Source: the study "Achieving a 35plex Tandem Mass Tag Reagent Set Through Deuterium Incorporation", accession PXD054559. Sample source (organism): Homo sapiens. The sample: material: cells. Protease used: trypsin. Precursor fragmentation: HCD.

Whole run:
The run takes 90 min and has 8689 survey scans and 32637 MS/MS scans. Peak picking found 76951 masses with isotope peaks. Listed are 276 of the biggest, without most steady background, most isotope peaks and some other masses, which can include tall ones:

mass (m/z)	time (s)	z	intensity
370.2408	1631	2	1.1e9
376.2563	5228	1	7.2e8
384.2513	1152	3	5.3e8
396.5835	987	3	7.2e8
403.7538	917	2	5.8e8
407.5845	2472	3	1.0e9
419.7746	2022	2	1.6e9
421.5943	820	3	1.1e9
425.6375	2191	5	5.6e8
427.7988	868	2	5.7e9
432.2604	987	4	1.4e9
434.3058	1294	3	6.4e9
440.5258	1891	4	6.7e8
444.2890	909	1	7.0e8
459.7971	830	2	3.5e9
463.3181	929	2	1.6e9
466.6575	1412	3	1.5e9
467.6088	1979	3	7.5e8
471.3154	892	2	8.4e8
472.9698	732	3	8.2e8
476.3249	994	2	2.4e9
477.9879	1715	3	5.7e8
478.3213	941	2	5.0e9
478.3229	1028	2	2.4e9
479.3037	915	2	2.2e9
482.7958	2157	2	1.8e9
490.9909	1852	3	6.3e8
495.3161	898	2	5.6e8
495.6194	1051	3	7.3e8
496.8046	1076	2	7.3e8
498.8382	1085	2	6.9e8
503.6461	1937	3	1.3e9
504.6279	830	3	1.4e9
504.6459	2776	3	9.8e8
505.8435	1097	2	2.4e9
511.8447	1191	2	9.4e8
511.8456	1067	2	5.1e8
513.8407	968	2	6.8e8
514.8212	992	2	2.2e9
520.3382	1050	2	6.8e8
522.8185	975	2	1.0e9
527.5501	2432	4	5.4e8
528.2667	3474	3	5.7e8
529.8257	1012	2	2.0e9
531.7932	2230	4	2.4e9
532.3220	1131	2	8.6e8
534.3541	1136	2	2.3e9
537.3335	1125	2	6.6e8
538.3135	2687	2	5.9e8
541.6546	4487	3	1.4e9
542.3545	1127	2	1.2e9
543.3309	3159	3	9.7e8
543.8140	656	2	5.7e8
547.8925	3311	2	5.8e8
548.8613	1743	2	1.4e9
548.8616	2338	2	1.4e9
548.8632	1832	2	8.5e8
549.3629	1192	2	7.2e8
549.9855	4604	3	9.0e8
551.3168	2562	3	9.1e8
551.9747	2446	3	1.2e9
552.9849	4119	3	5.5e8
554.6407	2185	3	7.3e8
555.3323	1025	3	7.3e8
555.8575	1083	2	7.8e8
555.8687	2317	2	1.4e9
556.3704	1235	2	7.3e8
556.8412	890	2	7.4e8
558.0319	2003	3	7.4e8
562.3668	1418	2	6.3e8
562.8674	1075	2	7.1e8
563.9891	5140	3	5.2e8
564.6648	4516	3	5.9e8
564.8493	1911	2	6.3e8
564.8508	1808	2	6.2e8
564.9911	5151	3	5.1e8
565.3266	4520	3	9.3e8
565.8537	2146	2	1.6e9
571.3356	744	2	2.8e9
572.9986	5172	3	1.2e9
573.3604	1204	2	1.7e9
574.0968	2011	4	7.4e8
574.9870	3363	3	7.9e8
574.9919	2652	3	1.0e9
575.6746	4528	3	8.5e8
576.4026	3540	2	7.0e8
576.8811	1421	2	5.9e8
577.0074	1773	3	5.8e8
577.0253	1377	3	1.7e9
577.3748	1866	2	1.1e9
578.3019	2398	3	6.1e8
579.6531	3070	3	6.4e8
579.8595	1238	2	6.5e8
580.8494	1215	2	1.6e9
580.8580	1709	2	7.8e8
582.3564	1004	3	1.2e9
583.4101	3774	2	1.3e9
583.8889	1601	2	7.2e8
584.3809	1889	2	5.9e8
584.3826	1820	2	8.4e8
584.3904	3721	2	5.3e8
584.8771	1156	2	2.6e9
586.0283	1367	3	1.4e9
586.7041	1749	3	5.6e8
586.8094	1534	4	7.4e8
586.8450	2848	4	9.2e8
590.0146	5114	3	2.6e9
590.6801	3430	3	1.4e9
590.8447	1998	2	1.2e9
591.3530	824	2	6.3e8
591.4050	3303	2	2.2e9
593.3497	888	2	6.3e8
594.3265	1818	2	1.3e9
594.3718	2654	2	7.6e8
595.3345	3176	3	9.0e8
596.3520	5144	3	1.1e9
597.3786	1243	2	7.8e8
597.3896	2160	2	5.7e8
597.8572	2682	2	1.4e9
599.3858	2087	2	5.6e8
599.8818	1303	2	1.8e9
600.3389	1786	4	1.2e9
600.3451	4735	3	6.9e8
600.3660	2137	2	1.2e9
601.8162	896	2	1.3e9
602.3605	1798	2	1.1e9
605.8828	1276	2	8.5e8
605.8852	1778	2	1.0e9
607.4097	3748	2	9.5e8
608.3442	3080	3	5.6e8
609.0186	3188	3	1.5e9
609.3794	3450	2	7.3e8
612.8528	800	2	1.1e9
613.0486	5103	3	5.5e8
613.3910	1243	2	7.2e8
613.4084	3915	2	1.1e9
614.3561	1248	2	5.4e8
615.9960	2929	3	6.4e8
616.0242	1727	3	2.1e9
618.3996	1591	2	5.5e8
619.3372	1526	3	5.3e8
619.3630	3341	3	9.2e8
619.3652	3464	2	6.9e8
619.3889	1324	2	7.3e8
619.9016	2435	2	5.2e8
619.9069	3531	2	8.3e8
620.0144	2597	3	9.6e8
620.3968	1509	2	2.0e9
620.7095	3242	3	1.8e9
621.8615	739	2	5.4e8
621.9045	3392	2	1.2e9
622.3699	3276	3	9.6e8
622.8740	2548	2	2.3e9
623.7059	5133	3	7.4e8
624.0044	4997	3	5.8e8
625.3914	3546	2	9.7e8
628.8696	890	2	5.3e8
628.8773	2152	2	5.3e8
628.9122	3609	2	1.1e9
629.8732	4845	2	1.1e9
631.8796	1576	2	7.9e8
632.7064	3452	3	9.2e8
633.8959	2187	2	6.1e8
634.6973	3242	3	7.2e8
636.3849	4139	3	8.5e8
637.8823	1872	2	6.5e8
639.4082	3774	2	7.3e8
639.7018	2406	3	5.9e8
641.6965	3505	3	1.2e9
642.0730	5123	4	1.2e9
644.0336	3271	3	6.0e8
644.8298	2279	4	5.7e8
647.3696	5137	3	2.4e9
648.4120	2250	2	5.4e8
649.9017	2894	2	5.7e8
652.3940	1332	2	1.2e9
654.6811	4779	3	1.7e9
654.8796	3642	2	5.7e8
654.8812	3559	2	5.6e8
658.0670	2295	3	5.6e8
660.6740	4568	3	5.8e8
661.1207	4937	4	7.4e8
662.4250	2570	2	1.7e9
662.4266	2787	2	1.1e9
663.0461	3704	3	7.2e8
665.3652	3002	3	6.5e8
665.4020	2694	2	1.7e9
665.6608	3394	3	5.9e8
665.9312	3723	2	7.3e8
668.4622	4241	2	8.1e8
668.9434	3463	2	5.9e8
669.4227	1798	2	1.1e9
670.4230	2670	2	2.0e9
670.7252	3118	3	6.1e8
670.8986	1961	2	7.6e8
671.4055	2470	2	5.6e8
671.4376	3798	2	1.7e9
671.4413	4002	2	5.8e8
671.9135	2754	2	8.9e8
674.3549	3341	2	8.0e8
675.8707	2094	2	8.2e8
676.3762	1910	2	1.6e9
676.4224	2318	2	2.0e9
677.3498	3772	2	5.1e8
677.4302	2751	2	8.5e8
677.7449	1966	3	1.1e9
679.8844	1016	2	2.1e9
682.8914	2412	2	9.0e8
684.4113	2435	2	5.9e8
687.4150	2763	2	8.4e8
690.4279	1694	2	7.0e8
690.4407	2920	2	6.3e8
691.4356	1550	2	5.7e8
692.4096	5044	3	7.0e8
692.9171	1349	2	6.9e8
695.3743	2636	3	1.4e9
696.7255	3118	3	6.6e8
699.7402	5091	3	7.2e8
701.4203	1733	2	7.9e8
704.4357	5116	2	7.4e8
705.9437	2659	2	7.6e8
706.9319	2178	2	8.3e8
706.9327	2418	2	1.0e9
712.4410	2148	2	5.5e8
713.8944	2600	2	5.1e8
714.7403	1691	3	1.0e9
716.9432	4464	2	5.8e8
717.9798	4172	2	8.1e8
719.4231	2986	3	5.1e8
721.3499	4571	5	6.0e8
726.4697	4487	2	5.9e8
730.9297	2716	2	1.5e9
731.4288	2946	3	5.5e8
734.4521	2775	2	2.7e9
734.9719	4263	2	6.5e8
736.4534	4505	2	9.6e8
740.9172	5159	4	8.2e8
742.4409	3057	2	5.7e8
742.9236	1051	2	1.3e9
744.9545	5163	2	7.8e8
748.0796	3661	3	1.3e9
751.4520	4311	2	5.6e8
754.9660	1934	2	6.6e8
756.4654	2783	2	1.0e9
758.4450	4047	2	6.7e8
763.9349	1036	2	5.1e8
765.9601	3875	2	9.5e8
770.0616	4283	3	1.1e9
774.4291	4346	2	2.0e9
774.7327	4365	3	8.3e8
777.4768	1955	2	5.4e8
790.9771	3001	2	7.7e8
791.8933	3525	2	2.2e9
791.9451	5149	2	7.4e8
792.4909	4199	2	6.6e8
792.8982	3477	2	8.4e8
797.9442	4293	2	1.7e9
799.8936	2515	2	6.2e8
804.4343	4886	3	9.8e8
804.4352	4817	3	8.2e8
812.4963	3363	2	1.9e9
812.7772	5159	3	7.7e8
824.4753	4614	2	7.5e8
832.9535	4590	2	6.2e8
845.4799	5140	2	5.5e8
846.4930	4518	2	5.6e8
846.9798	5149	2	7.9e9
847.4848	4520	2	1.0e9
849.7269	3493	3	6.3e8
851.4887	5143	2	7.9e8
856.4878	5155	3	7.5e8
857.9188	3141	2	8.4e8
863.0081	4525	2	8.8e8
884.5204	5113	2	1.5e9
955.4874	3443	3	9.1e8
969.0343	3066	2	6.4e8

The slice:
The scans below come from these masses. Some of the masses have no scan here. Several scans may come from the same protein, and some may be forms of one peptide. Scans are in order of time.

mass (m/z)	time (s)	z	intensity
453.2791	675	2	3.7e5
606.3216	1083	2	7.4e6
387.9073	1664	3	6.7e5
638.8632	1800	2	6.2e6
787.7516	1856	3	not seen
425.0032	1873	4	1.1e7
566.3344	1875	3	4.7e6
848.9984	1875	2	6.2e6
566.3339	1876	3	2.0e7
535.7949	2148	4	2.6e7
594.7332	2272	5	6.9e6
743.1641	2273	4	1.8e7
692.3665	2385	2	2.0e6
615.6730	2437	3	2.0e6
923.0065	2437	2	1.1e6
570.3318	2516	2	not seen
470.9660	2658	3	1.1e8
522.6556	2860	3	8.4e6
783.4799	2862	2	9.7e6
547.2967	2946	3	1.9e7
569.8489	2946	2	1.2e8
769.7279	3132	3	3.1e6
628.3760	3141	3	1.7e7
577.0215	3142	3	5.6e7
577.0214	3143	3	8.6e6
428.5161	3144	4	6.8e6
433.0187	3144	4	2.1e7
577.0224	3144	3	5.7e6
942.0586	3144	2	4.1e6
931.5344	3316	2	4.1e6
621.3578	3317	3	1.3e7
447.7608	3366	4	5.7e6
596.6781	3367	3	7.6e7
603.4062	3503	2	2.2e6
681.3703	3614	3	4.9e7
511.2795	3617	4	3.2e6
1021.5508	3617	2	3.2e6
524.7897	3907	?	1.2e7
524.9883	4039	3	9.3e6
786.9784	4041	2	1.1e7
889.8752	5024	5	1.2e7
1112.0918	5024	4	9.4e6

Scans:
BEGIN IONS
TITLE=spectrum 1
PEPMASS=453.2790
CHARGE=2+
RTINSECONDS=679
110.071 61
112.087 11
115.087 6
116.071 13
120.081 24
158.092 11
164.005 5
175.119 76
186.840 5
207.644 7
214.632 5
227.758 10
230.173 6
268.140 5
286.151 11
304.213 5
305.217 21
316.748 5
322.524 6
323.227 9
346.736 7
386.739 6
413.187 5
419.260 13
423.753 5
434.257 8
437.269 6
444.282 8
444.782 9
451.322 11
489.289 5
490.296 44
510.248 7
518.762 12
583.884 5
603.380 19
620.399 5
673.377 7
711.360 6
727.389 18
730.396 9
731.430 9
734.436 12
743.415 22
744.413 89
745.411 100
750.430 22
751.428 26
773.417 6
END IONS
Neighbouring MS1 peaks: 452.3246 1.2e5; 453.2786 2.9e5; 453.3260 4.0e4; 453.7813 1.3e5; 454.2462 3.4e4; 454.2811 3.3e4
Assignment: unknown

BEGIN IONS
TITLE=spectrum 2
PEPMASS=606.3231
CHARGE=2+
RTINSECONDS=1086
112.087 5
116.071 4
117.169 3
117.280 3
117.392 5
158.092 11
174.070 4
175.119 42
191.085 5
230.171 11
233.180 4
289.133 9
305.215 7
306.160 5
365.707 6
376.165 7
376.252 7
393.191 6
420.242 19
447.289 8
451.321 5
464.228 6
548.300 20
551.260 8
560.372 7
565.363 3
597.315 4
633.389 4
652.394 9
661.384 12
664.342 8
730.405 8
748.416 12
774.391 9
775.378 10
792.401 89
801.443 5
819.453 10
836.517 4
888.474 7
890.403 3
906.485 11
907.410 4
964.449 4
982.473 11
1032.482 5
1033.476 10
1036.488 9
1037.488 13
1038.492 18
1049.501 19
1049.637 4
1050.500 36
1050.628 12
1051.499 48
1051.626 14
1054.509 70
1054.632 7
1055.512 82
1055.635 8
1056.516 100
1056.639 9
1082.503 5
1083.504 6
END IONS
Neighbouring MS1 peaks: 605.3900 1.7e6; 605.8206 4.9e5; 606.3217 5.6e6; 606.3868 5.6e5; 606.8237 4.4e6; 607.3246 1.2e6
Assignment: [+304.2071]-DQLSASMR (near certain)
Source protein: GRIP and coiled-coil domain-containing protein 2 (GCC2, Q8IWJ2)
Annotated peaks: 112.087 -> imm(R-NH3) | 158.092 -> y1-NH3+ | 175.119 -> y1+ | 289.133 -> y2-NH3+ | 305.215 -> intact tag | 306.160 -> y2+ | 376.165 -> y3-NH3+ | 393.191 -> y3+ | 420.242 -> b1+ | 464.228 -> y4+ | 548.300 -> b2+ | 551.260 -> y5+ | 597.315 -> prec-H2O++ | 633.389 -> a3+ | 661.384 -> b3+ | 664.342 -> y6+ | 730.405 -> b4-H2O+ | 748.416 -> b4+ | 774.391 -> y7-H2O+ | 775.378 -> y7-NH3+ | 792.401 -> y7+ | 801.443 -> b5-H2O+ | 819.453 -> b5+ | 888.474 -> b6-H2O+ | 906.485 -> b6+

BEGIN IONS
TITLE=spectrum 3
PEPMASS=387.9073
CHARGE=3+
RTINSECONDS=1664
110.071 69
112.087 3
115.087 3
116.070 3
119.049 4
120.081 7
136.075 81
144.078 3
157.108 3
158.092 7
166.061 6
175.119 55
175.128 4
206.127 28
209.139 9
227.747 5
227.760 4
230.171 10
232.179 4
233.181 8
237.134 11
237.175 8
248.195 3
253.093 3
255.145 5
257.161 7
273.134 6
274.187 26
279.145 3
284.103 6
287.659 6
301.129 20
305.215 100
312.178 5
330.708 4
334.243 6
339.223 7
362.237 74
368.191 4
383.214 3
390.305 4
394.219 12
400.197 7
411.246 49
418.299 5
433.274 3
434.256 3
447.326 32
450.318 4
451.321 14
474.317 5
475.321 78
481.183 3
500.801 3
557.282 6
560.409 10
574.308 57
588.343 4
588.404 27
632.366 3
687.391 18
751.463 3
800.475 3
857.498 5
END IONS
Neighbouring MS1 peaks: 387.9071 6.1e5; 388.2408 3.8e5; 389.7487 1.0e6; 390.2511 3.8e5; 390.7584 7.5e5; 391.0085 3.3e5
Assignment: [+304.2071]-GLLYHVR (near certain)
Source protein: Coatomer subunit gamma-1 (COPG1, Q9Y678)
Annotated peaks: 110.071 -> imm(H) | 112.087 -> imm(R-NH3) | 136.075 -> imm(Y) | 157.108 -> y1-H2O+ | 158.092 -> y1-NH3+ | 175.119 -> y1+ | 206.127 -> y3++ | 209.139 -> internal HV-CO | 237.134 -> internal HV | 257.161 -> y2-NH3+ | 273.134 -> internal YH-CO | 274.187 -> y2+ | 279.145 -> y4-NH3++ | 287.659 -> y4++ | 301.129 -> internal YH | 305.215 -> intact tag | 334.243 -> a1+ | 362.237 -> b1+ | 394.219 -> y3-NH3+ | 400.197 -> internal YHV | 411.246 -> y3+ | 447.326 -> a2+ | 475.321 -> b2+ | 557.282 -> y4-NH3+ | 560.409 -> a3+ | 574.308 -> y4+ | 588.404 -> b3+ | 687.391 -> y5+ | 751.463 -> b4+ | 800.475 -> y6+

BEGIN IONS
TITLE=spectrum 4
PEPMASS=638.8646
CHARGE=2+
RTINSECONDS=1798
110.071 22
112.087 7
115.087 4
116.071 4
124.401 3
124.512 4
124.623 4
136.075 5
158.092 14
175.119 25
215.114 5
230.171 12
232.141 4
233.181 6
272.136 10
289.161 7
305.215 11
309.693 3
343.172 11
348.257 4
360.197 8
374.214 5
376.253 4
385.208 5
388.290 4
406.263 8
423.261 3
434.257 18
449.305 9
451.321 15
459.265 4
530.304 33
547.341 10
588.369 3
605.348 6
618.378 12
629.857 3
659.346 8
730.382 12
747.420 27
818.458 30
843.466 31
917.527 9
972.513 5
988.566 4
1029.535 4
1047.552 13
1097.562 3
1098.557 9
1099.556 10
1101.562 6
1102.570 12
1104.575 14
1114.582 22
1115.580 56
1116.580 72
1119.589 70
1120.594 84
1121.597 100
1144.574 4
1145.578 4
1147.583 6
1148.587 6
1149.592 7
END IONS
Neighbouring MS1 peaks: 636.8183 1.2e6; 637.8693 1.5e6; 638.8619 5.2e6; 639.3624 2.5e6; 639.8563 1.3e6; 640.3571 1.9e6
Assignment: [+304.2071]-ELAEAVAGGR (near certain)
Source protein: SUMO-activating enzyme subunit 2 (UBA2, Q9UBT2)
Annotated peaks: 112.087 -> imm(R-NH3) | 158.092 -> y1-NH3+ | 175.119 -> y1+ | 215.114 -> y2-NH3+ | 232.141 -> y2+ | 272.136 -> y3-NH3+ | 289.161 -> y3+ | 305.215 -> intact tag | 343.172 -> y4-NH3+ | 360.197 -> y4+ | 385.208 -> internal LAEA | 406.263 -> a1+ | 434.257 -> b1+ | 459.265 -> y5+ | 530.304 -> y6+ | 547.341 -> b2+ | 618.378 -> b3+ | 629.857 -> prec-H2O++ | 659.346 -> y7+ | 730.382 -> y8+ | 747.420 -> b4+ | 818.458 -> b5+ | 843.466 -> y9+ | 917.527 -> b6+ | 988.566 -> b7+

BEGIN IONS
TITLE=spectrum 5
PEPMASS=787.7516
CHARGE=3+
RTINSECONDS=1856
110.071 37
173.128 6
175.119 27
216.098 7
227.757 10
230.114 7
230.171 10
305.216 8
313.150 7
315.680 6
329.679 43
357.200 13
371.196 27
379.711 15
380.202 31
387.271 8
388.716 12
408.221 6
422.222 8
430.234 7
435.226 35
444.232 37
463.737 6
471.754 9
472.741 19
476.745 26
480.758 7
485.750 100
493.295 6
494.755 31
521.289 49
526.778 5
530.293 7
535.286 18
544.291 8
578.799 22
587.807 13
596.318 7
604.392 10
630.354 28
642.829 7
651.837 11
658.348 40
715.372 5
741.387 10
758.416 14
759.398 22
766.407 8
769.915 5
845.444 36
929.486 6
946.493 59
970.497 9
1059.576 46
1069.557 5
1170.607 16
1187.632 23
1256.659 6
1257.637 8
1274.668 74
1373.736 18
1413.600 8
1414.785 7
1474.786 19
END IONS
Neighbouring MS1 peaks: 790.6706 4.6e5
Assignment: [+304.2071]-SEHTQTVSQLTSQNEVLR (near certain)
Source protein: GRIP and coiled-coil domain-containing protein 2 (GCC2, Q8IWJ2)
Annotated peaks: 110.071 -> imm(H) | 175.119 -> y1+ | 216.098 -> internal SQ | 230.114 -> internal TQ | 305.216 -> intact tag | 315.680 -> y5++ | 329.679 -> b3++ | 371.196 -> b4-H2O++ | 379.711 -> y6++ | 380.202 -> b4++ | 387.271 -> y3+ | 435.226 -> b5-H2O++ | 444.232 -> b5++ | 485.750 -> b6-H2O++ | 493.295 -> a2+ | 494.755 -> b6++ | 521.289 -> b2+ | 530.293 -> y9++ | 535.286 -> b7-H2O++ | 544.291 -> b7++ | 578.799 -> b8-H2O++ | 587.807 -> b8++ | 630.354 -> y5+ | 642.829 -> b9-H2O++ | 651.837 -> b9++ | 658.348 -> b3+ | 741.387 -> b4-H2O+ | 758.416 -> y6+ | 759.398 -> b4+ | 845.444 -> y7+ | 946.493 -> y8+ | 970.497 -> b6-H2O+ | 1059.576 -> y9+ | 1069.557 -> b7-H2O+ | 1170.607 -> y10-NH3+ | 1187.632 -> y10+ | 1256.659 -> y11-H2O+ | 1257.637 -> y11-NH3+ | 1274.668 -> y11+ | 1373.736 -> y12+ | 1474.786 -> y13+

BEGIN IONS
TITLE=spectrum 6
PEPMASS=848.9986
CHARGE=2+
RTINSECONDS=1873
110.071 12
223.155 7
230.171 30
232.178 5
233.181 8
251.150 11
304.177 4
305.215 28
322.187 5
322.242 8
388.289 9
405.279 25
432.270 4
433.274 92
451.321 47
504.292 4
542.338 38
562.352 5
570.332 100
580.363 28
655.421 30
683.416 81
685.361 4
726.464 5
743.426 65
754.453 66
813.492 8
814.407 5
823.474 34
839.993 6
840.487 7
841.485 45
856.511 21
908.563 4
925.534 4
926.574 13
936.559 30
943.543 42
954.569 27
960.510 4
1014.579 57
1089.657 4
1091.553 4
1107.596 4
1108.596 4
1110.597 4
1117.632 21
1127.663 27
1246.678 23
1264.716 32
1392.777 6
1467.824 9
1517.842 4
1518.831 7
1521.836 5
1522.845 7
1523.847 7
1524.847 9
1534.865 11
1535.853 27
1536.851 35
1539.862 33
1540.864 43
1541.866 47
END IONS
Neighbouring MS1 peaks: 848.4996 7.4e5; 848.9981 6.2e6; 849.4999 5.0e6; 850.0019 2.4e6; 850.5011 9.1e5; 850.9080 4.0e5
Assignment: [+304.2071]-QHLASIYEK[+304.2071] (near certain)
Source protein: COP9 signalosome complex subunit 4 (COPS4, Q9BT78)
Annotated peaks: 110.071 -> imm(H) | 223.155 -> internal HL-CO | 251.150 -> internal HL | 305.215 -> intact tag | 322.187 -> internal HLA | 405.279 -> a1+ | 433.274 -> b1+ | 451.321 -> y1+ | 542.338 -> a2+ | 562.352 -> y2-H2O+ | 570.332 -> b2+ | 580.363 -> y2+ | 655.421 -> a3+ | 683.416 -> b3+ | 743.426 -> y3+ | 754.453 -> b4+ | 813.492 -> a5+ | 823.474 -> b5-H2O+ | 839.993 -> prec-H2O++ | 840.487 -> prec-NH3++ | 841.485 -> b5+ | 856.511 -> y4+ | 925.534 -> y5-H2O+ | 926.574 -> a6+ | 936.559 -> b6-H2O+ | 943.543 -> y5+ | 954.569 -> b6+ | 1014.579 -> y6+ | 1117.632 -> b7+ | 1127.663 -> y7+ | 1246.678 -> b8+ | 1264.716 -> y8+

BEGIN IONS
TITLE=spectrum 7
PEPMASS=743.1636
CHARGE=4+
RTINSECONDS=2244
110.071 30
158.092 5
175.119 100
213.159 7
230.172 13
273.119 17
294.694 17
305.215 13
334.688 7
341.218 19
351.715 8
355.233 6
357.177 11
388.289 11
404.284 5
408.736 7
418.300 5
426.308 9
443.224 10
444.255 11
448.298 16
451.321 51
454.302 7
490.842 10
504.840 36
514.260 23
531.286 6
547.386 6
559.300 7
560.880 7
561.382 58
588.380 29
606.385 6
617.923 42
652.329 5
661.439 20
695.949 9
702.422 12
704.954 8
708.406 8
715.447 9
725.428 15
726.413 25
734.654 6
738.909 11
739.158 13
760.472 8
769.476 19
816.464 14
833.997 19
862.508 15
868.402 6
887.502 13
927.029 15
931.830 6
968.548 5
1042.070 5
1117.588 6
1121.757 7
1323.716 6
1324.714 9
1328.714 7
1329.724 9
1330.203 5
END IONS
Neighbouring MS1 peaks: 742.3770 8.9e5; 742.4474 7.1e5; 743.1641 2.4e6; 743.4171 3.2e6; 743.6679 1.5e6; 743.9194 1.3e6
Assignment: [+304.2071]-K[+304.2071]GTILISSEEGETEANNHK[+304.2071] (near certain)
Source protein: SUMO-activating enzyme subunit 2 (UBA2, Q9UBT2)
Annotated peaks: 110.071 -> imm(H) | 294.694 -> y2++ | 305.215 -> intact tag | 351.715 -> y3++ | 408.736 -> y4++ | 444.255 -> y5++ | 448.298 -> b3++ | 451.321 -> y1+ | 504.840 -> b4++ | 559.300 -> y7++ | 561.382 -> b5++ | 588.380 -> y2+ | 617.923 -> b6++ | 652.329 -> y9++ | 661.439 -> b7++ | 695.949 -> b8-H2O++ | 702.422 -> y3+ | 704.954 -> b8++ | 738.909 -> prec-NH3++++ | 739.158 -> prec-NH3++++ isotope | 760.472 -> b9-H2O++ | 769.476 -> b9++ | 816.464 -> y4+ | 833.997 -> b10++ | 862.508 -> b11++ | 868.402 -> y13++ | 887.502 -> y5+ | 927.029 -> b12++ | 968.548 -> b13-H2O++ | 1042.070 -> b14++ | 1117.588 -> y7+ | 1121.757 -> b5+

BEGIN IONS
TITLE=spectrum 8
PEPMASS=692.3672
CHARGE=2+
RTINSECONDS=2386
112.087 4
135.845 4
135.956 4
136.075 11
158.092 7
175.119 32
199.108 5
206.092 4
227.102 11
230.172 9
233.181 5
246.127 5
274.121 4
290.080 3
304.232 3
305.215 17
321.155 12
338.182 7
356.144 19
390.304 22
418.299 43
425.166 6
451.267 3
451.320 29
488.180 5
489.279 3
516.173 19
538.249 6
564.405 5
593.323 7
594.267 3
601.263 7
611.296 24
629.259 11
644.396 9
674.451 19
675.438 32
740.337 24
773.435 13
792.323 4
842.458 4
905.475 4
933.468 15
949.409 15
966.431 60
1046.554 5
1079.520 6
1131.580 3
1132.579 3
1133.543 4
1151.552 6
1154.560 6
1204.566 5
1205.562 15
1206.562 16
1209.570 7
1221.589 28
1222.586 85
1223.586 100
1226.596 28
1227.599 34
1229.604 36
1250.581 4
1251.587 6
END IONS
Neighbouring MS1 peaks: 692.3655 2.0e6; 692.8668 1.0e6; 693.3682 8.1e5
Assignment: [+304.2071]-LPEEC[+57.0215]IYR (near certain)
Source protein: Mediator of RNA polymerase II transcription subunit 13 (MED13, Q9UHV7)
Annotated peaks: 112.087 -> imm(R-NH3) | 136.075 -> imm(Y) | 158.092 -> y1-NH3+ | 175.119 -> y1+ | 305.215 -> intact tag | 321.155 -> y2-NH3+ | 338.182 -> y2+ | 356.144 -> internal PEE | 390.304 -> a1+ | 418.299 -> b1+ | 451.267 -> y3+ | 516.173 -> internal PEEC[+57.0215] | 594.267 -> y4-NH3+ | 611.296 -> y4+ | 629.259 -> internal PEEC[+57.0215]I | 644.396 -> b3+ | 740.337 -> y5+ | 773.435 -> b4+ | 792.323 -> internal PEEC[+57.0215]IY | 905.475 -> a5+ | 933.468 -> b5+ | 949.409 -> y7-NH3+ | 966.431 -> y7+ | 1046.554 -> b6+

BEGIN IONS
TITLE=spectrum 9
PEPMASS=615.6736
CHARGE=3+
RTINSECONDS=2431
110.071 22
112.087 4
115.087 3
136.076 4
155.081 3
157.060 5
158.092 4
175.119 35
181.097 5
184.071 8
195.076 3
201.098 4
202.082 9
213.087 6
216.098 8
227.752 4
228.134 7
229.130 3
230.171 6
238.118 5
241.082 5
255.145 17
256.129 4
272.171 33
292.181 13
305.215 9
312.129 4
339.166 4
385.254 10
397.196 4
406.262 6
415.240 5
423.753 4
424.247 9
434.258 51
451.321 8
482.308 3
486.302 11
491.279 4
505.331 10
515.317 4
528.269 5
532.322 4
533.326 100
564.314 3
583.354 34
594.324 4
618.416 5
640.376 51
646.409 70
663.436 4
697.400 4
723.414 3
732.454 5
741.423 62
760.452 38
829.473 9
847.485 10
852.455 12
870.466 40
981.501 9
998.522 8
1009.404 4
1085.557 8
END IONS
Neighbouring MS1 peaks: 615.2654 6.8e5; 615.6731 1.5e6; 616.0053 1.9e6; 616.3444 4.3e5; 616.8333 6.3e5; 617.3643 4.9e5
Assignment: [+304.2071]-EVLNSQETGPTLPR (near certain)
Source protein: Protein enabled homolog (ENAH, Q8N8S7)
Annotated peaks: 112.087 -> imm(R-NH3) | 155.081 -> internal GP | 158.092 -> y1-NH3+ | 175.119 -> y1+ | 184.071 -> internal NS-H2O | 202.082 -> internal NS | 216.098 -> internal SQ | 228.134 -> internal LN | 238.118 -> internal TGP-H2O | 255.145 -> y2-NH3+ | 256.129 -> internal TGP | 272.171 -> y2+ | 292.181 -> y5++ | 305.215 -> intact tag | 385.254 -> y3+ | 406.262 -> a1+ | 434.258 -> b1+ | 486.302 -> y4+ | 505.331 -> a2+ | 515.317 -> b2-H2O+ | 533.326 -> b2+ | 583.354 -> y5+ | 618.416 -> a3+ | 640.376 -> y6+ | 646.409 -> b3+ | 723.414 -> y7-H2O+ | 732.454 -> a4+ | 741.423 -> y7+ | 760.452 -> b4+ | 829.473 -> b5-H2O+ | 847.485 -> b5+ | 852.455 -> y8-H2O+ | 870.466 -> y8+ | 981.501 -> y9-NH3+ | 998.522 -> y9+ | 1085.557 -> y10+

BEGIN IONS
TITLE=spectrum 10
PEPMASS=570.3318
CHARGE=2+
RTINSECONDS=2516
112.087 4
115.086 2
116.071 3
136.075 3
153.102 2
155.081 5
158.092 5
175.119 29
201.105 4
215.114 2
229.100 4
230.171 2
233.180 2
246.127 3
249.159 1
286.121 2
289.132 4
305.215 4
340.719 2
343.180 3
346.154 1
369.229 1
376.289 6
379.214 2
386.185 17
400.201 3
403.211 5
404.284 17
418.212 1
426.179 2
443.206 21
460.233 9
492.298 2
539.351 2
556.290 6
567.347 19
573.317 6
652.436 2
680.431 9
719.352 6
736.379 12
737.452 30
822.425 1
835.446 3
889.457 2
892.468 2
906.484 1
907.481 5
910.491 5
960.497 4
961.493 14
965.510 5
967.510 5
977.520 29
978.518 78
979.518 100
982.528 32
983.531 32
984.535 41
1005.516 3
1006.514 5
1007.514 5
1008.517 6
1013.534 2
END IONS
Assignment: [+304.2071]-VYLGPMR (near certain)
Source protein: Inter-alpha-trypsin inhibitor heavy chain H4 (ITIH4, Q3T052, Bos taurus), a common contaminant
Annotated peaks: 112.087 -> imm(R-NH3) | 136.075 -> imm(Y) | 158.092 -> y1-NH3+ | 175.119 -> y1+ | 286.121 -> internal GPM | 289.132 -> y2-NH3+ | 305.215 -> intact tag | 376.289 -> a1+ | 386.185 -> y3-NH3+ | 403.211 -> y3+ | 404.284 -> b1+ | 443.206 -> y4-NH3+ | 460.233 -> y4+ | 539.351 -> a2+ | 556.290 -> y5-NH3+ | 567.347 -> b2+ | 573.317 -> y5+ | 652.436 -> a3+ | 680.431 -> b3+ | 719.352 -> y6-NH3+ | 736.379 -> y6+ | 737.452 -> b4+

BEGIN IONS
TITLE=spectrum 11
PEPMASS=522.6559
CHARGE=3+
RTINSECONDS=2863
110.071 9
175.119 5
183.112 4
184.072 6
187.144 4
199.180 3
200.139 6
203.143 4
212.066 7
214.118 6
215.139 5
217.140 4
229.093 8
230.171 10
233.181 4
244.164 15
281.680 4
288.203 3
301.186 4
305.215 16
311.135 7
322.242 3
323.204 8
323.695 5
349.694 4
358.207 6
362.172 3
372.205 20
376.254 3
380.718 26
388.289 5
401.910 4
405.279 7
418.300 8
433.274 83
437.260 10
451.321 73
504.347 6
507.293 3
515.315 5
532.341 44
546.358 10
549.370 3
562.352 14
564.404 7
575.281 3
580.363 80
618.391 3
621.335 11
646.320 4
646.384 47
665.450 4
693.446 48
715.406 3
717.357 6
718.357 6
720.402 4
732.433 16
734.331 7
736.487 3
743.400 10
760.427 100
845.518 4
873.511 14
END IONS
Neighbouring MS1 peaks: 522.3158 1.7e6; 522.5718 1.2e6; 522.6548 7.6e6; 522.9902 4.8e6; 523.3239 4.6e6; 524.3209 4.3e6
Assignment: [+304.2071]-QVNNLLEK[+304.2071] (near certain)
Source protein: COP9 signalosome complex subunit 4 (COPS4, Q9BT78)
Annotated peaks: 214.118 -> internal VN | 229.093 -> internal NN | 281.680 -> y2-H2O++ | 305.215 -> intact tag | 405.279 -> a1+ | 433.274 -> b1+ | 451.321 -> y1+ | 504.347 -> a2+ | 515.315 -> b2-NH3+ | 532.341 -> b2+ | 562.352 -> y2-H2O+ | 580.363 -> y2+ | 618.391 -> a3+ | 646.384 -> b3+ | 693.446 -> y3+ | 732.433 -> a4+ | 743.400 -> b4-NH3+ | 760.427 -> b4+ | 845.518 -> a5+ | 873.511 -> b5+

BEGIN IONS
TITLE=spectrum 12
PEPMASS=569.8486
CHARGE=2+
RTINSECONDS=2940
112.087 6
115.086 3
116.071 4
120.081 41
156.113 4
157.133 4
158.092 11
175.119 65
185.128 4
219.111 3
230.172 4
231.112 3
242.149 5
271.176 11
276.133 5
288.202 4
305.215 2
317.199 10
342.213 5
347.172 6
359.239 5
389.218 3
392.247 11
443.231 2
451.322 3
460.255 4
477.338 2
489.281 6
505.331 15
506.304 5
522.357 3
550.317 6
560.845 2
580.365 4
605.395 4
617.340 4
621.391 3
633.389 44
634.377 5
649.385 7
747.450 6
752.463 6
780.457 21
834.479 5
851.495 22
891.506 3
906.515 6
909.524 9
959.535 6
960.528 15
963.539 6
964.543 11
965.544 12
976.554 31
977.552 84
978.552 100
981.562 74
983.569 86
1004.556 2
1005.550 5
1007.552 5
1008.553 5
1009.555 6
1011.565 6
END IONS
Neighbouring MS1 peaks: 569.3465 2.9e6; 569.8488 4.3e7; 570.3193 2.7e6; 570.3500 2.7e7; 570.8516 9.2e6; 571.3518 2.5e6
Assignment: [+304.2071]-SIQFALR (near certain)
Source protein: V-type proton ATPase 116 kDa subunit a 1 (ATP6V0A1, Q93050) (or a close relative)
Annotated peaks: 112.087 -> imm(R-NH3) | 120.081 -> imm(F) | 158.092 -> y1-NH3+ | 175.119 -> y1+ | 271.176 -> y2-NH3+ | 288.202 -> y2+ | 305.215 -> intact tag | 342.213 -> y3-NH3+ | 347.172 -> internal QFA | 359.239 -> y3+ | 389.218 -> internal IQF | 392.247 -> b1+ | 460.255 -> internal IQFA | 477.338 -> a2+ | 489.281 -> y4-NH3+ | 505.331 -> b2+ | 506.304 -> y4+ | 560.845 -> prec-H2O++ | 605.395 -> a3+ | 617.340 -> y5-NH3+ | 633.389 -> b3+ | 747.450 -> y6+ | 752.463 -> a4+ | 780.457 -> b4+ | 851.495 -> b5+

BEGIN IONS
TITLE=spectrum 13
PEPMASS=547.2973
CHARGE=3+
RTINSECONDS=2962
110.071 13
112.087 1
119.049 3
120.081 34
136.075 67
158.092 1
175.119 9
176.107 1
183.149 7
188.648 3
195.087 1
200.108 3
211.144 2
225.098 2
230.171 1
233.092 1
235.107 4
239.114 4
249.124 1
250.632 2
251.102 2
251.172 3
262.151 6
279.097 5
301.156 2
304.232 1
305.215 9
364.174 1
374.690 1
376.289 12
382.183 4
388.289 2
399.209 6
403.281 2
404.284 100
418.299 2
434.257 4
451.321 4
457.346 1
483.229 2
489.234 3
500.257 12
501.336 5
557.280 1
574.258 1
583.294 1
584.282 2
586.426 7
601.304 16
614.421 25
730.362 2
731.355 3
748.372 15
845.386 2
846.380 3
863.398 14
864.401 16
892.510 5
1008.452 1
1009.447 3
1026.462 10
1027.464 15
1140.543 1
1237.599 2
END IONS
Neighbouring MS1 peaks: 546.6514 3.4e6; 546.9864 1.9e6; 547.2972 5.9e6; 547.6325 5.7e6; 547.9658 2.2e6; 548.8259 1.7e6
Assignment: [+304.2071]-VPIYDFTTHSR (near certain)
Source protein: Uridine-cytidine kinase-like 1 (UCKL1, Q9NWZ5)
Annotated peaks: 110.071 -> imm(H) | 112.087 -> imm(R-NH3) | 120.081 -> imm(F) | 136.075 -> imm(Y) | 158.092 -> y1-NH3+ | 175.119 -> y1+ | 183.149 -> internal PI-CO | 200.108 -> y3++ | 211.144 -> internal PI | 225.098 -> internal HS | 239.114 -> internal TH | 249.124 -> internal FT | 250.632 -> y4++ | 251.102 -> internal YD-CO | 262.151 -> y2+ | 279.097 -> internal YD | 301.156 -> y5++ | 305.215 -> intact tag | 374.690 -> y6++ | 376.289 -> a1+ | 382.183 -> y3-NH3+ | 399.209 -> y3+ | 404.284 -> b1+ | 483.229 -> y4-NH3+ | 489.234 -> internal PIYD | 500.257 -> y4+ | 501.336 -> b2+ | 583.294 -> y5-H2O+ | 584.282 -> y5-NH3+ | 586.426 -> a3+ | 601.304 -> y5+ | 614.421 -> b3+ | 730.362 -> y6-H2O+ | 748.372 -> y6+ | 845.386 -> y7-H2O+ | 846.380 -> y7-NH3+ | 863.398 -> y7+ | 864.401 -> y7+ isotope | 892.510 -> b5+ | 1008.452 -> y8-H2O+ | 1026.462 -> y8+

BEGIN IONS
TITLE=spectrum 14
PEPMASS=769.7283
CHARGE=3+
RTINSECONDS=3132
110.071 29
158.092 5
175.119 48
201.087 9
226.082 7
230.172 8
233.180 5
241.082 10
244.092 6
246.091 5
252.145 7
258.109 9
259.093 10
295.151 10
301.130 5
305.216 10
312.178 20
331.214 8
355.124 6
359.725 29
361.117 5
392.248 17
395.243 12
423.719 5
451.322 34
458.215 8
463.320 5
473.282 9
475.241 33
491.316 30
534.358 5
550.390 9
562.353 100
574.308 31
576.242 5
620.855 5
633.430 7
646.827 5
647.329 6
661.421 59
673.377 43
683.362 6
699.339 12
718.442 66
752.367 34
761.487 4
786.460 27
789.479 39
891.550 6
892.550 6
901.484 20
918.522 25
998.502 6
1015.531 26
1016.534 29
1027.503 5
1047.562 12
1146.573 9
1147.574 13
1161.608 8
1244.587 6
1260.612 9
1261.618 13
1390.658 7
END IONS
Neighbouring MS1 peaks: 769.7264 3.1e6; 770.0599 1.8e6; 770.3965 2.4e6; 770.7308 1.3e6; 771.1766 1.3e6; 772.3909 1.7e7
Assignment: [+304.2071]-SVAVGAEENMNDIVVYHR (near certain)
Source protein: KN motif and ankyrin repeat domain-containing protein 1 (KANK1, Q14678)
Annotated peaks: 110.071 -> imm(H) | 158.092 -> y1-NH3+ | 175.119 -> y1+ | 201.087 -> internal AE | 226.082 -> internal EN-H2O | 241.082 -> internal EE-H2O | 244.092 -> internal EN | 246.091 -> internal NM | 258.109 -> internal GAE | 259.093 -> internal EE | 295.151 -> y2-NH3+ | 301.130 -> internal YH | 305.216 -> intact tag | 312.178 -> y2+ | 361.117 -> internal MND | 392.248 -> b1+ | 458.215 -> y3-NH3+ | 463.320 -> a2+ | 475.241 -> y3+ | 491.316 -> b2+ | 534.358 -> a3+ | 562.353 -> b3+ | 574.308 -> y4+ | 633.430 -> a4+ | 661.421 -> b4+ | 673.377 -> y5+ | 718.442 -> b5+ | 761.487 -> a6+ | 786.460 -> y6+ | 789.479 -> b6+ | 901.484 -> y7+ | 918.522 -> b7+ | 998.502 -> y8-NH3+ | 1015.531 -> y8+ | 1016.534 -> y8+ isotope | 1047.562 -> b8+ | 1146.573 -> y9+ | 1161.608 -> b9+ | 1260.612 -> y10+ | 1261.618 -> y10+ isotope

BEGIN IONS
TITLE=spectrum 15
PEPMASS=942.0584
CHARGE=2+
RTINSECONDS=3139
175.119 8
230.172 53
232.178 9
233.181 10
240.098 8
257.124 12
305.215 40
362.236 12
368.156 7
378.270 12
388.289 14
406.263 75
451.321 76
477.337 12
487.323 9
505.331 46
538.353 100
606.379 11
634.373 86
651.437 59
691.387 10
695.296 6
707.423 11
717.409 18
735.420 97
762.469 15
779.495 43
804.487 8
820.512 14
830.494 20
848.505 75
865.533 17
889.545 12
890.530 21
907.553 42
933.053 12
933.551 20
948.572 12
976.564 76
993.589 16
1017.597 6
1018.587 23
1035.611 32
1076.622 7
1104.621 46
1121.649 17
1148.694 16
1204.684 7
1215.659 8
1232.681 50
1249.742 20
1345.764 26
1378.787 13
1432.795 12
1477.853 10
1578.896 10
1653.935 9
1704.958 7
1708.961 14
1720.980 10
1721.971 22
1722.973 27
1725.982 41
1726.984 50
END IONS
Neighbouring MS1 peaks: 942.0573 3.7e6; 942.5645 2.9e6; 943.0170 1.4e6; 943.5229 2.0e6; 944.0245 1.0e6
Assignment: [+304.2071]-TVETLQQQLSK[+304.2071] (near certain)
Source protein: GRIP and coiled-coil domain-containing protein 2 (GCC2, Q8IWJ2)
Annotated peaks: 257.124 -> internal QQ | 305.215 -> intact tag | 378.270 -> a1+ | 406.263 -> b1+ | 451.321 -> y1+ | 477.337 -> a2+ | 487.323 -> b2-H2O+ | 505.331 -> b2+ | 538.353 -> y2+ | 606.379 -> a3+ | 634.373 -> b3+ | 651.437 -> y3+ | 707.423 -> a4+ | 717.409 -> b4-H2O+ | 735.420 -> b4+ | 762.469 -> y4-NH3+ | 779.495 -> y4+ | 820.512 -> a5+ | 830.494 -> b5-H2O+ | 848.505 -> b5+ | 889.545 -> y5-H2O+ | 890.530 -> y5-NH3+ | 907.553 -> y5+ | 933.053 -> prec-H2O++ | 933.551 -> prec-NH3++ | 948.572 -> a6+ | 976.564 -> b6+ | 1017.597 -> y6-H2O+ | 1018.587 -> y6-NH3+ | 1035.611 -> y6+ | 1076.622 -> a7+ | 1104.621 -> b7+ | 1148.694 -> y7+ | 1204.684 -> a8+ | 1215.659 -> b8-NH3+ | 1232.681 -> b8+ | 1249.742 -> y8+ | 1345.764 -> b9+ | 1378.787 -> y9+ | 1432.795 -> b10+ | 1477.853 -> y10+

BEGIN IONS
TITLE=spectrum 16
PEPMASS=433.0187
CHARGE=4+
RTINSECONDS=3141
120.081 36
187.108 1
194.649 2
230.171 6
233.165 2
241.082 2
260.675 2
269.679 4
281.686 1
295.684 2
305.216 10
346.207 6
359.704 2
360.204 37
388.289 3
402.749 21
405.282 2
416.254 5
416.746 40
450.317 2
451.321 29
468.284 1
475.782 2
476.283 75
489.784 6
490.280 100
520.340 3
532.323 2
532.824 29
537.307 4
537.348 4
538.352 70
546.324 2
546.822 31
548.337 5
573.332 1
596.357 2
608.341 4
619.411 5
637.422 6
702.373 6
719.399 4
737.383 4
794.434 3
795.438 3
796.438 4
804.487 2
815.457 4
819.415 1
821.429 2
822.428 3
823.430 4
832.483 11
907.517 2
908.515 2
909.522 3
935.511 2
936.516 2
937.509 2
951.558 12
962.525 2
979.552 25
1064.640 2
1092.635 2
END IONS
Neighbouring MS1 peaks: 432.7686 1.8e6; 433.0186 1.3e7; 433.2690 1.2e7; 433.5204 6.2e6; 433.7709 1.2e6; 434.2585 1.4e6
Assignment: [+304.2071]-REELFIVSK[+304.2071] (near certain)
Source protein: Aldo-keto reductase family 1 member B1 (AKR1B1, P15121)
Annotated peaks: 120.081 -> imm(F) | 187.108 -> internal VS | 260.675 -> y2-H2O++ | 269.679 -> y2++ | 295.684 -> b2++ | 305.216 -> intact tag | 360.204 -> b3++ | 416.746 -> b4++ | 451.321 -> y1+ | 490.280 -> b5++ | 520.340 -> y2-H2O+ | 538.352 -> y2+ | 546.822 -> b6++ | 573.332 -> b2-NH3+ | 596.357 -> b7++ | 619.411 -> y3-H2O+ | 637.422 -> y3+ | 702.373 -> b3-NH3+ | 719.399 -> b3+ | 804.487 -> a4+ | 815.457 -> b4-NH3+ | 832.483 -> b4+ | 951.558 -> a5+ | 962.525 -> b5-NH3+ | 979.552 -> b5+ | 1064.640 -> a6+ | 1092.635 -> b6+

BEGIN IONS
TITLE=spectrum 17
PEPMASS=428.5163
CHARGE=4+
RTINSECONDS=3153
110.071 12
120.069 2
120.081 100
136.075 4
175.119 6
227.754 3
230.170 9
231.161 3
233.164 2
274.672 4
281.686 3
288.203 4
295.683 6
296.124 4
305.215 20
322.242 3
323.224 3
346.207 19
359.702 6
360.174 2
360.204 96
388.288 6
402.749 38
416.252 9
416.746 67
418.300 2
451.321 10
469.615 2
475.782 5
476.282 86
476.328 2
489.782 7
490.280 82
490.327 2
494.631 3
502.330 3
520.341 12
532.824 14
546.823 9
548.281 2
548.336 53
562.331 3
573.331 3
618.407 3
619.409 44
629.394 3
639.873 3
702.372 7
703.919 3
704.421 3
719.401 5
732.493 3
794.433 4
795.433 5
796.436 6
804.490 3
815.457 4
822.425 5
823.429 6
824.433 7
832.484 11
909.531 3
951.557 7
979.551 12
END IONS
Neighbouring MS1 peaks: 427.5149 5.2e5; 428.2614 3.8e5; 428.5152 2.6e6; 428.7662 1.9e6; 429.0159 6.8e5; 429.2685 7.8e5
Relative to scan 16, the neutral mass is about 18.01 Da lighter. Recurring here: scan 16's b3+, b3++, b4+, b4++, b5+, b5++, b6++ and y1+. Shifted by that mass: scan 16's y2+ to 520.341, y3+ to 619.409.
Assignment: [+304.2071]-REELFIVS[-18.0106]K[+304.2071] (very likely)
Source protein: Aldo-keto reductase family 1 member B1 (AKR1B1, P15121)
Annotated peaks: 120.081 -> imm(F) | 231.161 -> b1++ | 295.683 -> b2++ | 305.215 -> intact tag | 360.204 -> b3++ | 416.746 -> b4++ | 451.321 -> y1+ | 490.280 -> b5++ | 502.330 -> y2-H2O+ | 520.341 -> y2+ | 546.823 -> b6++ | 573.331 -> b2-NH3+ | 619.409 -> y3+ | 702.372 -> b3-NH3+ | 719.401 -> b3+ | 732.493 -> y4+ | 804.490 -> a4+ | 815.457 -> b4-NH3+ | 832.484 -> b4+ | 951.557 -> a5+ | 979.551 -> b5+

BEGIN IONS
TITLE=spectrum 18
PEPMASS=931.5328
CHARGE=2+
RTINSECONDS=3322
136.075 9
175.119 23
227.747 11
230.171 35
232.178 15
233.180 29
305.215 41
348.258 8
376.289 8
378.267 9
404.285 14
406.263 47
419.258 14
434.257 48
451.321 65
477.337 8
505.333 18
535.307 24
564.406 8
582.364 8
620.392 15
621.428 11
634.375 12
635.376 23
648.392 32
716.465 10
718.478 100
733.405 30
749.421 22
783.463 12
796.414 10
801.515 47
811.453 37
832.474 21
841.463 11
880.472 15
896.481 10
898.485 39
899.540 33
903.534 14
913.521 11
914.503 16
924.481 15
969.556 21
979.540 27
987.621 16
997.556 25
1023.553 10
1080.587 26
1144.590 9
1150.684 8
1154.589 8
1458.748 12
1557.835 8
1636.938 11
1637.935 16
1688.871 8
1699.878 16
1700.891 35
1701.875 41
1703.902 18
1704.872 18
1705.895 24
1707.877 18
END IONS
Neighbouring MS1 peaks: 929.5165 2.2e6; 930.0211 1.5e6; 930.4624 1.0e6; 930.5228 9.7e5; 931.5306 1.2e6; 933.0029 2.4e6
Assignment: [+304.2071]-ETLYSVM[+15.9949]PGLK[+304.2071] (near certain)
Source protein: Inter-alpha-trypsin inhibitor heavy chain H4 (ITIH4, Q3T052, Bos taurus), a common contaminant
Annotated peaks: 136.075 -> imm(Y) | 305.215 -> intact tag | 406.263 -> a1+ | 434.257 -> b1+ | 451.321 -> y1+ | 535.307 -> b2+ | 564.406 -> y2+ | 620.392 -> a3+ | 621.428 -> y3+ | 648.392 -> b3+ | 718.478 -> y4+ | 783.463 -> a4+ | 801.515 -> y5-CH4SO+ | 811.453 -> b4+ | 880.472 -> b5-H2O+ | 898.485 -> b5+ | 899.540 -> prec-CH4SO++ | 969.556 -> a6+ | 979.540 -> b6-H2O+ | 987.621 -> y7-CH4SO+ | 997.556 -> b6+ | 1080.587 -> b7-CH4SO+ | 1144.590 -> b7+ | 1150.684 -> y8-CH4SO+
Probable second peptide in the scan: [+304.2071]-ETNFQVMQMK[+304.2071], charge 2, m/z 932.50; its peaks: 582.364 -> y2+ | 796.414 -> b4+ | 841.463 -> y4+ | 924.481 -> b5+ | 1154.589 -> b7+

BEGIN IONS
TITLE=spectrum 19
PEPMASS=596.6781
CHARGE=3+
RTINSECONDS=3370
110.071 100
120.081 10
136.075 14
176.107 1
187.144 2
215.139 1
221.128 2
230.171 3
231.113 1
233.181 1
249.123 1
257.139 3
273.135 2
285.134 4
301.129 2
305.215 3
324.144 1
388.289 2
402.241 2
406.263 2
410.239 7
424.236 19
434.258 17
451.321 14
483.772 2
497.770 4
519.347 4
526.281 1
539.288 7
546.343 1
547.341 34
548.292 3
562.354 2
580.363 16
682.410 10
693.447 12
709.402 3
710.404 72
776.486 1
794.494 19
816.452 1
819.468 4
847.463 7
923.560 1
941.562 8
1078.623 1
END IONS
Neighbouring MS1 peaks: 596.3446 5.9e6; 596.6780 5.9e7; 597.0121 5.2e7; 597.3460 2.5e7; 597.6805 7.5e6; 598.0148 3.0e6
Assignment: [+304.2071]-EIYHFTLEK[+304.2071] (near certain)
Source protein: COP9 signalosome complex subunit 4 (COPS4, Q9BT78)
Annotated peaks: 110.071 -> imm(H) | 120.081 -> imm(F) | 136.075 -> imm(Y) | 187.144 -> internal TL-CO | 215.139 -> internal TL | 221.128 -> internal FT-CO | 231.113 -> internal FT-H2O | 249.123 -> internal FT | 257.139 -> internal HF-CO | 273.135 -> internal YH-CO | 285.134 -> internal HF | 301.129 -> internal YH | 305.215 -> intact tag | 406.263 -> a1+ | 424.236 -> b4++ | 434.258 -> b1+ | 451.321 -> y1+ | 497.770 -> b5++ | 519.347 -> a2+ | 539.288 -> b6-H2O++ | 547.341 -> b2+ | 548.292 -> b6++ | 562.354 -> y2-H2O+ | 580.363 -> y2+ | 682.410 -> a3+ | 693.447 -> y3+ | 710.404 -> b3+ | 776.486 -> y4-H2O+ | 794.494 -> y4+ | 819.468 -> a4+ | 847.463 -> b4+ | 923.560 -> y5-H2O+ | 941.562 -> y5+ | 1078.623 -> y6+

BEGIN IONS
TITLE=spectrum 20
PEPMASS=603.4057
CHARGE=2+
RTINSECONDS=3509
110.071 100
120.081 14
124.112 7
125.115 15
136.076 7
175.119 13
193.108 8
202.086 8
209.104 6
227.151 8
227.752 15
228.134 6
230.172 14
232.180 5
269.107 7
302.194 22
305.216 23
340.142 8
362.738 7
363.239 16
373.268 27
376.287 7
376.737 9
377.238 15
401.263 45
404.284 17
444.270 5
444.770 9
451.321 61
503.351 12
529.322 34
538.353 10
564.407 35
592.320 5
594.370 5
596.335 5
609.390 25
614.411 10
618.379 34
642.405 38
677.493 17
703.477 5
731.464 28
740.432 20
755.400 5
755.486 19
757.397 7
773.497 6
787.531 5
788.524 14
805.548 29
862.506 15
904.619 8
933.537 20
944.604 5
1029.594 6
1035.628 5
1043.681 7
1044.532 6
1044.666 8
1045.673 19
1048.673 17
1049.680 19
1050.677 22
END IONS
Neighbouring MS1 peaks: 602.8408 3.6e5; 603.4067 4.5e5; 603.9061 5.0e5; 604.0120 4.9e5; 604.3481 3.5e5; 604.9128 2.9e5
Assignment: unidentified
Part of the spectrum fits: [+304.2071]-VVDLMAHMASK[+304.2071], charge 3, m/z 604.01; its peaks: 451.321 -> y1+ | 503.351 -> b2+ | 538.353 -> y2+ | 609.390 -> y3+ | 618.379 -> b3+ | 731.464 -> b4+ | 740.432 -> y4+ | 862.506 -> b5+ | 933.537 -> b6+

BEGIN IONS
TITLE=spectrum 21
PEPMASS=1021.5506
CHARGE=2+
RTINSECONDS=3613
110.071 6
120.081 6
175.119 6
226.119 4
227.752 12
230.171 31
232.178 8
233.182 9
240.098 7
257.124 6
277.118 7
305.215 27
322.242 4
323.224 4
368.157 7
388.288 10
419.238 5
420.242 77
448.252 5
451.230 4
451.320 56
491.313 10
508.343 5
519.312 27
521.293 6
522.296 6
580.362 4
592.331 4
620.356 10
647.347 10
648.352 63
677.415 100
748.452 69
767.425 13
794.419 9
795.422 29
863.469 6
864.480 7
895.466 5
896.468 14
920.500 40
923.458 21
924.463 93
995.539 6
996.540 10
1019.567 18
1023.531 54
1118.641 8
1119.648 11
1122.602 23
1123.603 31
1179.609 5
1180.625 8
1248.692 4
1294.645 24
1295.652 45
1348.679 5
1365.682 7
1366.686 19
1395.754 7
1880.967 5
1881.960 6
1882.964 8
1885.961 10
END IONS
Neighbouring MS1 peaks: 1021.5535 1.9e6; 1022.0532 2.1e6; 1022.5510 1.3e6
Assignment: [+304.2071]-DVEFEVVGDAPEK[+304.2071] (near certain)
Source protein: SUMO-activating enzyme subunit 2 (UBA2, Q9UBT2)
Annotated peaks: 120.081 -> imm(F) | 277.118 -> internal EF | 305.215 -> intact tag | 420.242 -> b1+ | 451.320 -> y1+ | 491.313 -> a2+ | 519.312 -> b2+ | 580.362 -> y2+ | 620.356 -> a3+ | 648.352 -> b3+ | 677.415 -> y3+ | 748.452 -> y4+ | 767.425 -> a4+ | 795.422 -> b4+ | 863.469 -> y5+ | 896.468 -> a5+ | 920.500 -> y6+ | 924.463 -> b5+ | 995.539 -> a6+ | 1019.567 -> y7+ | 1023.531 -> b6+ | 1118.641 -> y8+ | 1119.648 -> y8+ isotope | 1122.602 -> b7+ | 1123.603 -> b7+ isotope | 1179.609 -> b8+ | 1294.645 -> b9+ | 1365.682 -> b10+

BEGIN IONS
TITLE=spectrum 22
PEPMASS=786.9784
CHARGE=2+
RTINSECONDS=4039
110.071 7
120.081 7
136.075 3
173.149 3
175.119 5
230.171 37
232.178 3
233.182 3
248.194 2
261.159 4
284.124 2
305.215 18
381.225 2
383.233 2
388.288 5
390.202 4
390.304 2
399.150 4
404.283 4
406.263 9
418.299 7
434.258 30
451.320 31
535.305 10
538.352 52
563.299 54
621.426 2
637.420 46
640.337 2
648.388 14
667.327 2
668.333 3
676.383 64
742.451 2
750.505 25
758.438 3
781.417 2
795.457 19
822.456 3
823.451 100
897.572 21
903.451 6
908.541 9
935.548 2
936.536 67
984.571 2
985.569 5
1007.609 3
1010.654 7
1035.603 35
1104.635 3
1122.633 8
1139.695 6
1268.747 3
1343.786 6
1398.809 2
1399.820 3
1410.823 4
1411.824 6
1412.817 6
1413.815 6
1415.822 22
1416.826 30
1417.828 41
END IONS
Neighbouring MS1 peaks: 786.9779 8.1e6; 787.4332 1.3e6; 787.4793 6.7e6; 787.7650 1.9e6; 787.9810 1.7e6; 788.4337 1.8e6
Relative to scan 16, this peptide measures about 156.10 Da lighter. Recurring here: that scan's y1+, y2+ and y3+. Shifted by that mass: scan 16's b3+ to 563.299 (b2+ here), b4+ to 676.383 (b3+ here), b5+ to 823.451 (b4+ here), b6+ to 936.536 (b5+ here).
Assignment: [+304.2071]-EELFIVSK[+304.2071] (near certain)
Source protein: Aldo-keto reductase family 1 member B1 (AKR1B1, P15121)
Annotated peaks: 120.081 -> imm(F) | 261.159 -> internal LF | 305.215 -> intact tag | 390.202 -> internal ELF | 406.263 -> a1+ | 434.258 -> b1+ | 451.320 -> y1+ | 535.305 -> a2+ | 538.352 -> y2+ | 563.299 -> b2+ | 637.420 -> y3+ | 648.388 -> a3+ | 676.383 -> b3+ | 750.505 -> y4+ | 795.457 -> a4+ | 823.451 -> b4+ | 897.572 -> y5+ | 908.541 -> a5+ | 936.536 -> b5+ | 1007.609 -> a6+ | 1010.654 -> y6+ | 1035.603 -> b6+ | 1104.635 -> b7-H2O+ | 1122.633 -> b7+ | 1139.695 -> y7+

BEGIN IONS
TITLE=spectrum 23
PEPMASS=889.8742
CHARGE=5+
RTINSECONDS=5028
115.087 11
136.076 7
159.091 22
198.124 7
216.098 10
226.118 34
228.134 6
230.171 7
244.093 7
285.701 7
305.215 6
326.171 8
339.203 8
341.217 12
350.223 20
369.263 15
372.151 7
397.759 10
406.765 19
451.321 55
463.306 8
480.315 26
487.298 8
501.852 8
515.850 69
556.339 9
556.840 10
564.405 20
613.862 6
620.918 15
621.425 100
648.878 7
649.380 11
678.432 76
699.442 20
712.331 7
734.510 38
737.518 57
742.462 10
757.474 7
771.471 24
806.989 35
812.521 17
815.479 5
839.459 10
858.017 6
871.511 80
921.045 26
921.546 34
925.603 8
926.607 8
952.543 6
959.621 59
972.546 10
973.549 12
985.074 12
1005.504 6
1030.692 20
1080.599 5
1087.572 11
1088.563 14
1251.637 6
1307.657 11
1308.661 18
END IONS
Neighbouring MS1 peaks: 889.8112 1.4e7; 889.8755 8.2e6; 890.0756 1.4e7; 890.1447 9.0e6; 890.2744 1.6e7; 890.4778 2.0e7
Assignment: [+304.2071]-K[+304.2071]PPVPLDWAEVQSQGEETNASDQQNEPQLGLK[+304.2071] (very likely)
Source protein: SUMO-activating enzyme subunit 2 (UBA2, Q9UBT2)
Annotated peaks: 159.091 -> imm(W) | 198.124 -> internal PQ-CO | 216.098 -> internal QS | 226.118 -> internal PQ | 228.134 -> internal VQ | 244.093 -> internal DQ | 305.215 -> intact tag | 326.171 -> internal PLD | 339.203 -> internal PQL | 369.263 -> b1++ | 372.151 -> internal DQQ | 451.321 -> y1+ | 480.315 -> y6++ | 515.850 -> b4++ | 564.405 -> y2+ | 620.918 -> b6++ | 621.425 -> y3+ | 678.432 -> b7++ | 712.331 -> internal PLDWAE | 734.510 -> y4+ | 737.518 -> b1+ | 771.471 -> b8++ | 806.989 -> b9++ | 871.511 -> b10++ | 921.045 -> b11++ | 921.546 -> b11++ isotope | 959.621 -> y6+ | 985.074 -> b12++ | 1030.692 -> b4+

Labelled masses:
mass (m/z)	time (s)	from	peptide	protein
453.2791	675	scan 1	unknown	-
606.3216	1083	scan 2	[+304.2071]-DQLSASMR	GCC2
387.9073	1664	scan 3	[+304.2071]-GLLYHVR	COPG1
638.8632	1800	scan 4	[+304.2071]-ELAEAVAGGR	UBA2
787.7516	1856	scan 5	[+304.2071]-SEHTQTVSQLTSQNEVLR	GCC2
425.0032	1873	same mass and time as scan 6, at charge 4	[+304.2071]-QHLASIYEK[+304.2071]	COPS4
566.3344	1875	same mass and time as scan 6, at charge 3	[+304.2071]-QHLASIYEK[+304.2071]	COPS4
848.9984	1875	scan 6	[+304.2071]-QHLASIYEK[+304.2071]	COPS4
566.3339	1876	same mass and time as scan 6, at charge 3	[+304.2071]-QHLASIYEK[+304.2071]	COPS4
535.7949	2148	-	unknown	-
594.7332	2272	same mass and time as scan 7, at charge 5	[+304.2071]-K[+304.2071]GTILISSEEGETEANNHK[+304.2071]	UBA2
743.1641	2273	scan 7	[+304.2071]-K[+304.2071]GTILISSEEGETEANNHK[+304.2071]	UBA2
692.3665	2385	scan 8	[+304.2071]-LPEEC[+57.0215]IYR	MED13
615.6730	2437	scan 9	[+304.2071]-EVLNSQETGPTLPR	ENAH
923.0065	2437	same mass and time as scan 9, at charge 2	[+304.2071]-EVLNSQETGPTLPR	ENAH
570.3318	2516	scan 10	[+304.2071]-VYLGPMR	ITIH4 of Bos taurus, a contaminant
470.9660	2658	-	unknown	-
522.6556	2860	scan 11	[+304.2071]-QVNNLLEK[+304.2071]	COPS4
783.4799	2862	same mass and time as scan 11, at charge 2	[+304.2071]-QVNNLLEK[+304.2071]	COPS4
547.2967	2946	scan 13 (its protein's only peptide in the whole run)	[+304.2071]-VPIYDFTTHSR	UCKL1 (rests on one peptide)
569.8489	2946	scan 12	[+304.2071]-SIQFALR	ATP6V0A1 (or a close relative)
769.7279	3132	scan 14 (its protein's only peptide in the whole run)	[+304.2071]-SVAVGAEENMNDIVVYHR	KANK1 (rests on one peptide)
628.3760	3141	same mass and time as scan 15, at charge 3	[+304.2071]-TVETLQQQLSK[+304.2071]	GCC2
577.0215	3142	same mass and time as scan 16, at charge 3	[+304.2071]-REELFIVSK[+304.2071]	AKR1B1
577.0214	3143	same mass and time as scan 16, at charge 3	[+304.2071]-REELFIVSK[+304.2071]	AKR1B1
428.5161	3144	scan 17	[+304.2071]-REELFIVS[-18.0106]K[+304.2071]	AKR1B1
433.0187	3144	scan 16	[+304.2071]-REELFIVSK[+304.2071]	AKR1B1
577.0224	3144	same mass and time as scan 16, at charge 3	[+304.2071]-REELFIVSK[+304.2071]	AKR1B1
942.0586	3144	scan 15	[+304.2071]-TVETLQQQLSK[+304.2071]	GCC2
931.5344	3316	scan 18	[+304.2071]-ETLYSVM[+15.9949]PGLK[+304.2071]	ITIH4 of Bos taurus, a contaminant
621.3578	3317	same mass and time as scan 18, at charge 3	[+304.2071]-ETLYSVM[+15.9949]PGLK[+304.2071]	ITIH4 of Bos taurus, a contaminant
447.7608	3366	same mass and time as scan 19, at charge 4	[+304.2071]-EIYHFTLEK[+304.2071]	COPS4
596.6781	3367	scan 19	[+304.2071]-EIYHFTLEK[+304.2071]	COPS4
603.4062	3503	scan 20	unknown	-
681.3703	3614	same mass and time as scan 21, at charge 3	[+304.2071]-DVEFEVVGDAPEK[+304.2071]	UBA2
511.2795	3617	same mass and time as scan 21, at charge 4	[+304.2071]-DVEFEVVGDAPEK[+304.2071]	UBA2
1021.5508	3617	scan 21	[+304.2071]-DVEFEVVGDAPEK[+304.2071]	UBA2
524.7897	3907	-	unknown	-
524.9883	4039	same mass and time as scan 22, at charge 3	[+304.2071]-EELFIVSK[+304.2071]	AKR1B1
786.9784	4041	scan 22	[+304.2071]-EELFIVSK[+304.2071]	AKR1B1
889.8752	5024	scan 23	[+304.2071]-K[+304.2071]PPVPLDWAEVQSQGEETNASDQQNEPQLGLK[+304.2071]	UBA2
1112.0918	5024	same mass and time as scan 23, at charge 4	[+304.2071]-K[+304.2071]PPVPLDWAEVQSQGEETNASDQQNEPQLGLK[+304.2071]	UBA2

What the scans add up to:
- Scans 2, 5 and 15: 3 peptides of GRIP and coiled-coil domain-containing protein 2 (GCC2, Q8IWJ2). These scans cover residues 1003-1010, 1423-1440 and 1457-1467 of its 1684 residues.
- Scans 4, 7, 21 and 23: 4 peptides of SUMO-activating enzyme subunit 2 (UBA2, Q9UBT2). These scans cover residues 10-19, 277-308, 486-504 and 541-553 of its 640 residues.
- Scans 6, 11 and 19: 3 peptides of COP9 signalosome complex subunit 4 (COPS4, Q9BT78). These scans cover residues 83-91, 108-116 and 380-387 of its 406 residues.
- Scans 10 and 18: 2 peptides of Inter-alpha-trypsin inhibitor heavy chain H4 (ITIH4, Q3T052, Bos taurus), a common contaminant. These scans cover residues 619-625 and 802-812 of its 916 residues.
- Scans 16, 17 and 22: 2 peptides of Aldo-keto reductase family 1 member B1 (AKR1B1, P15121). These scans cover residues 70-78 of its 316 residues.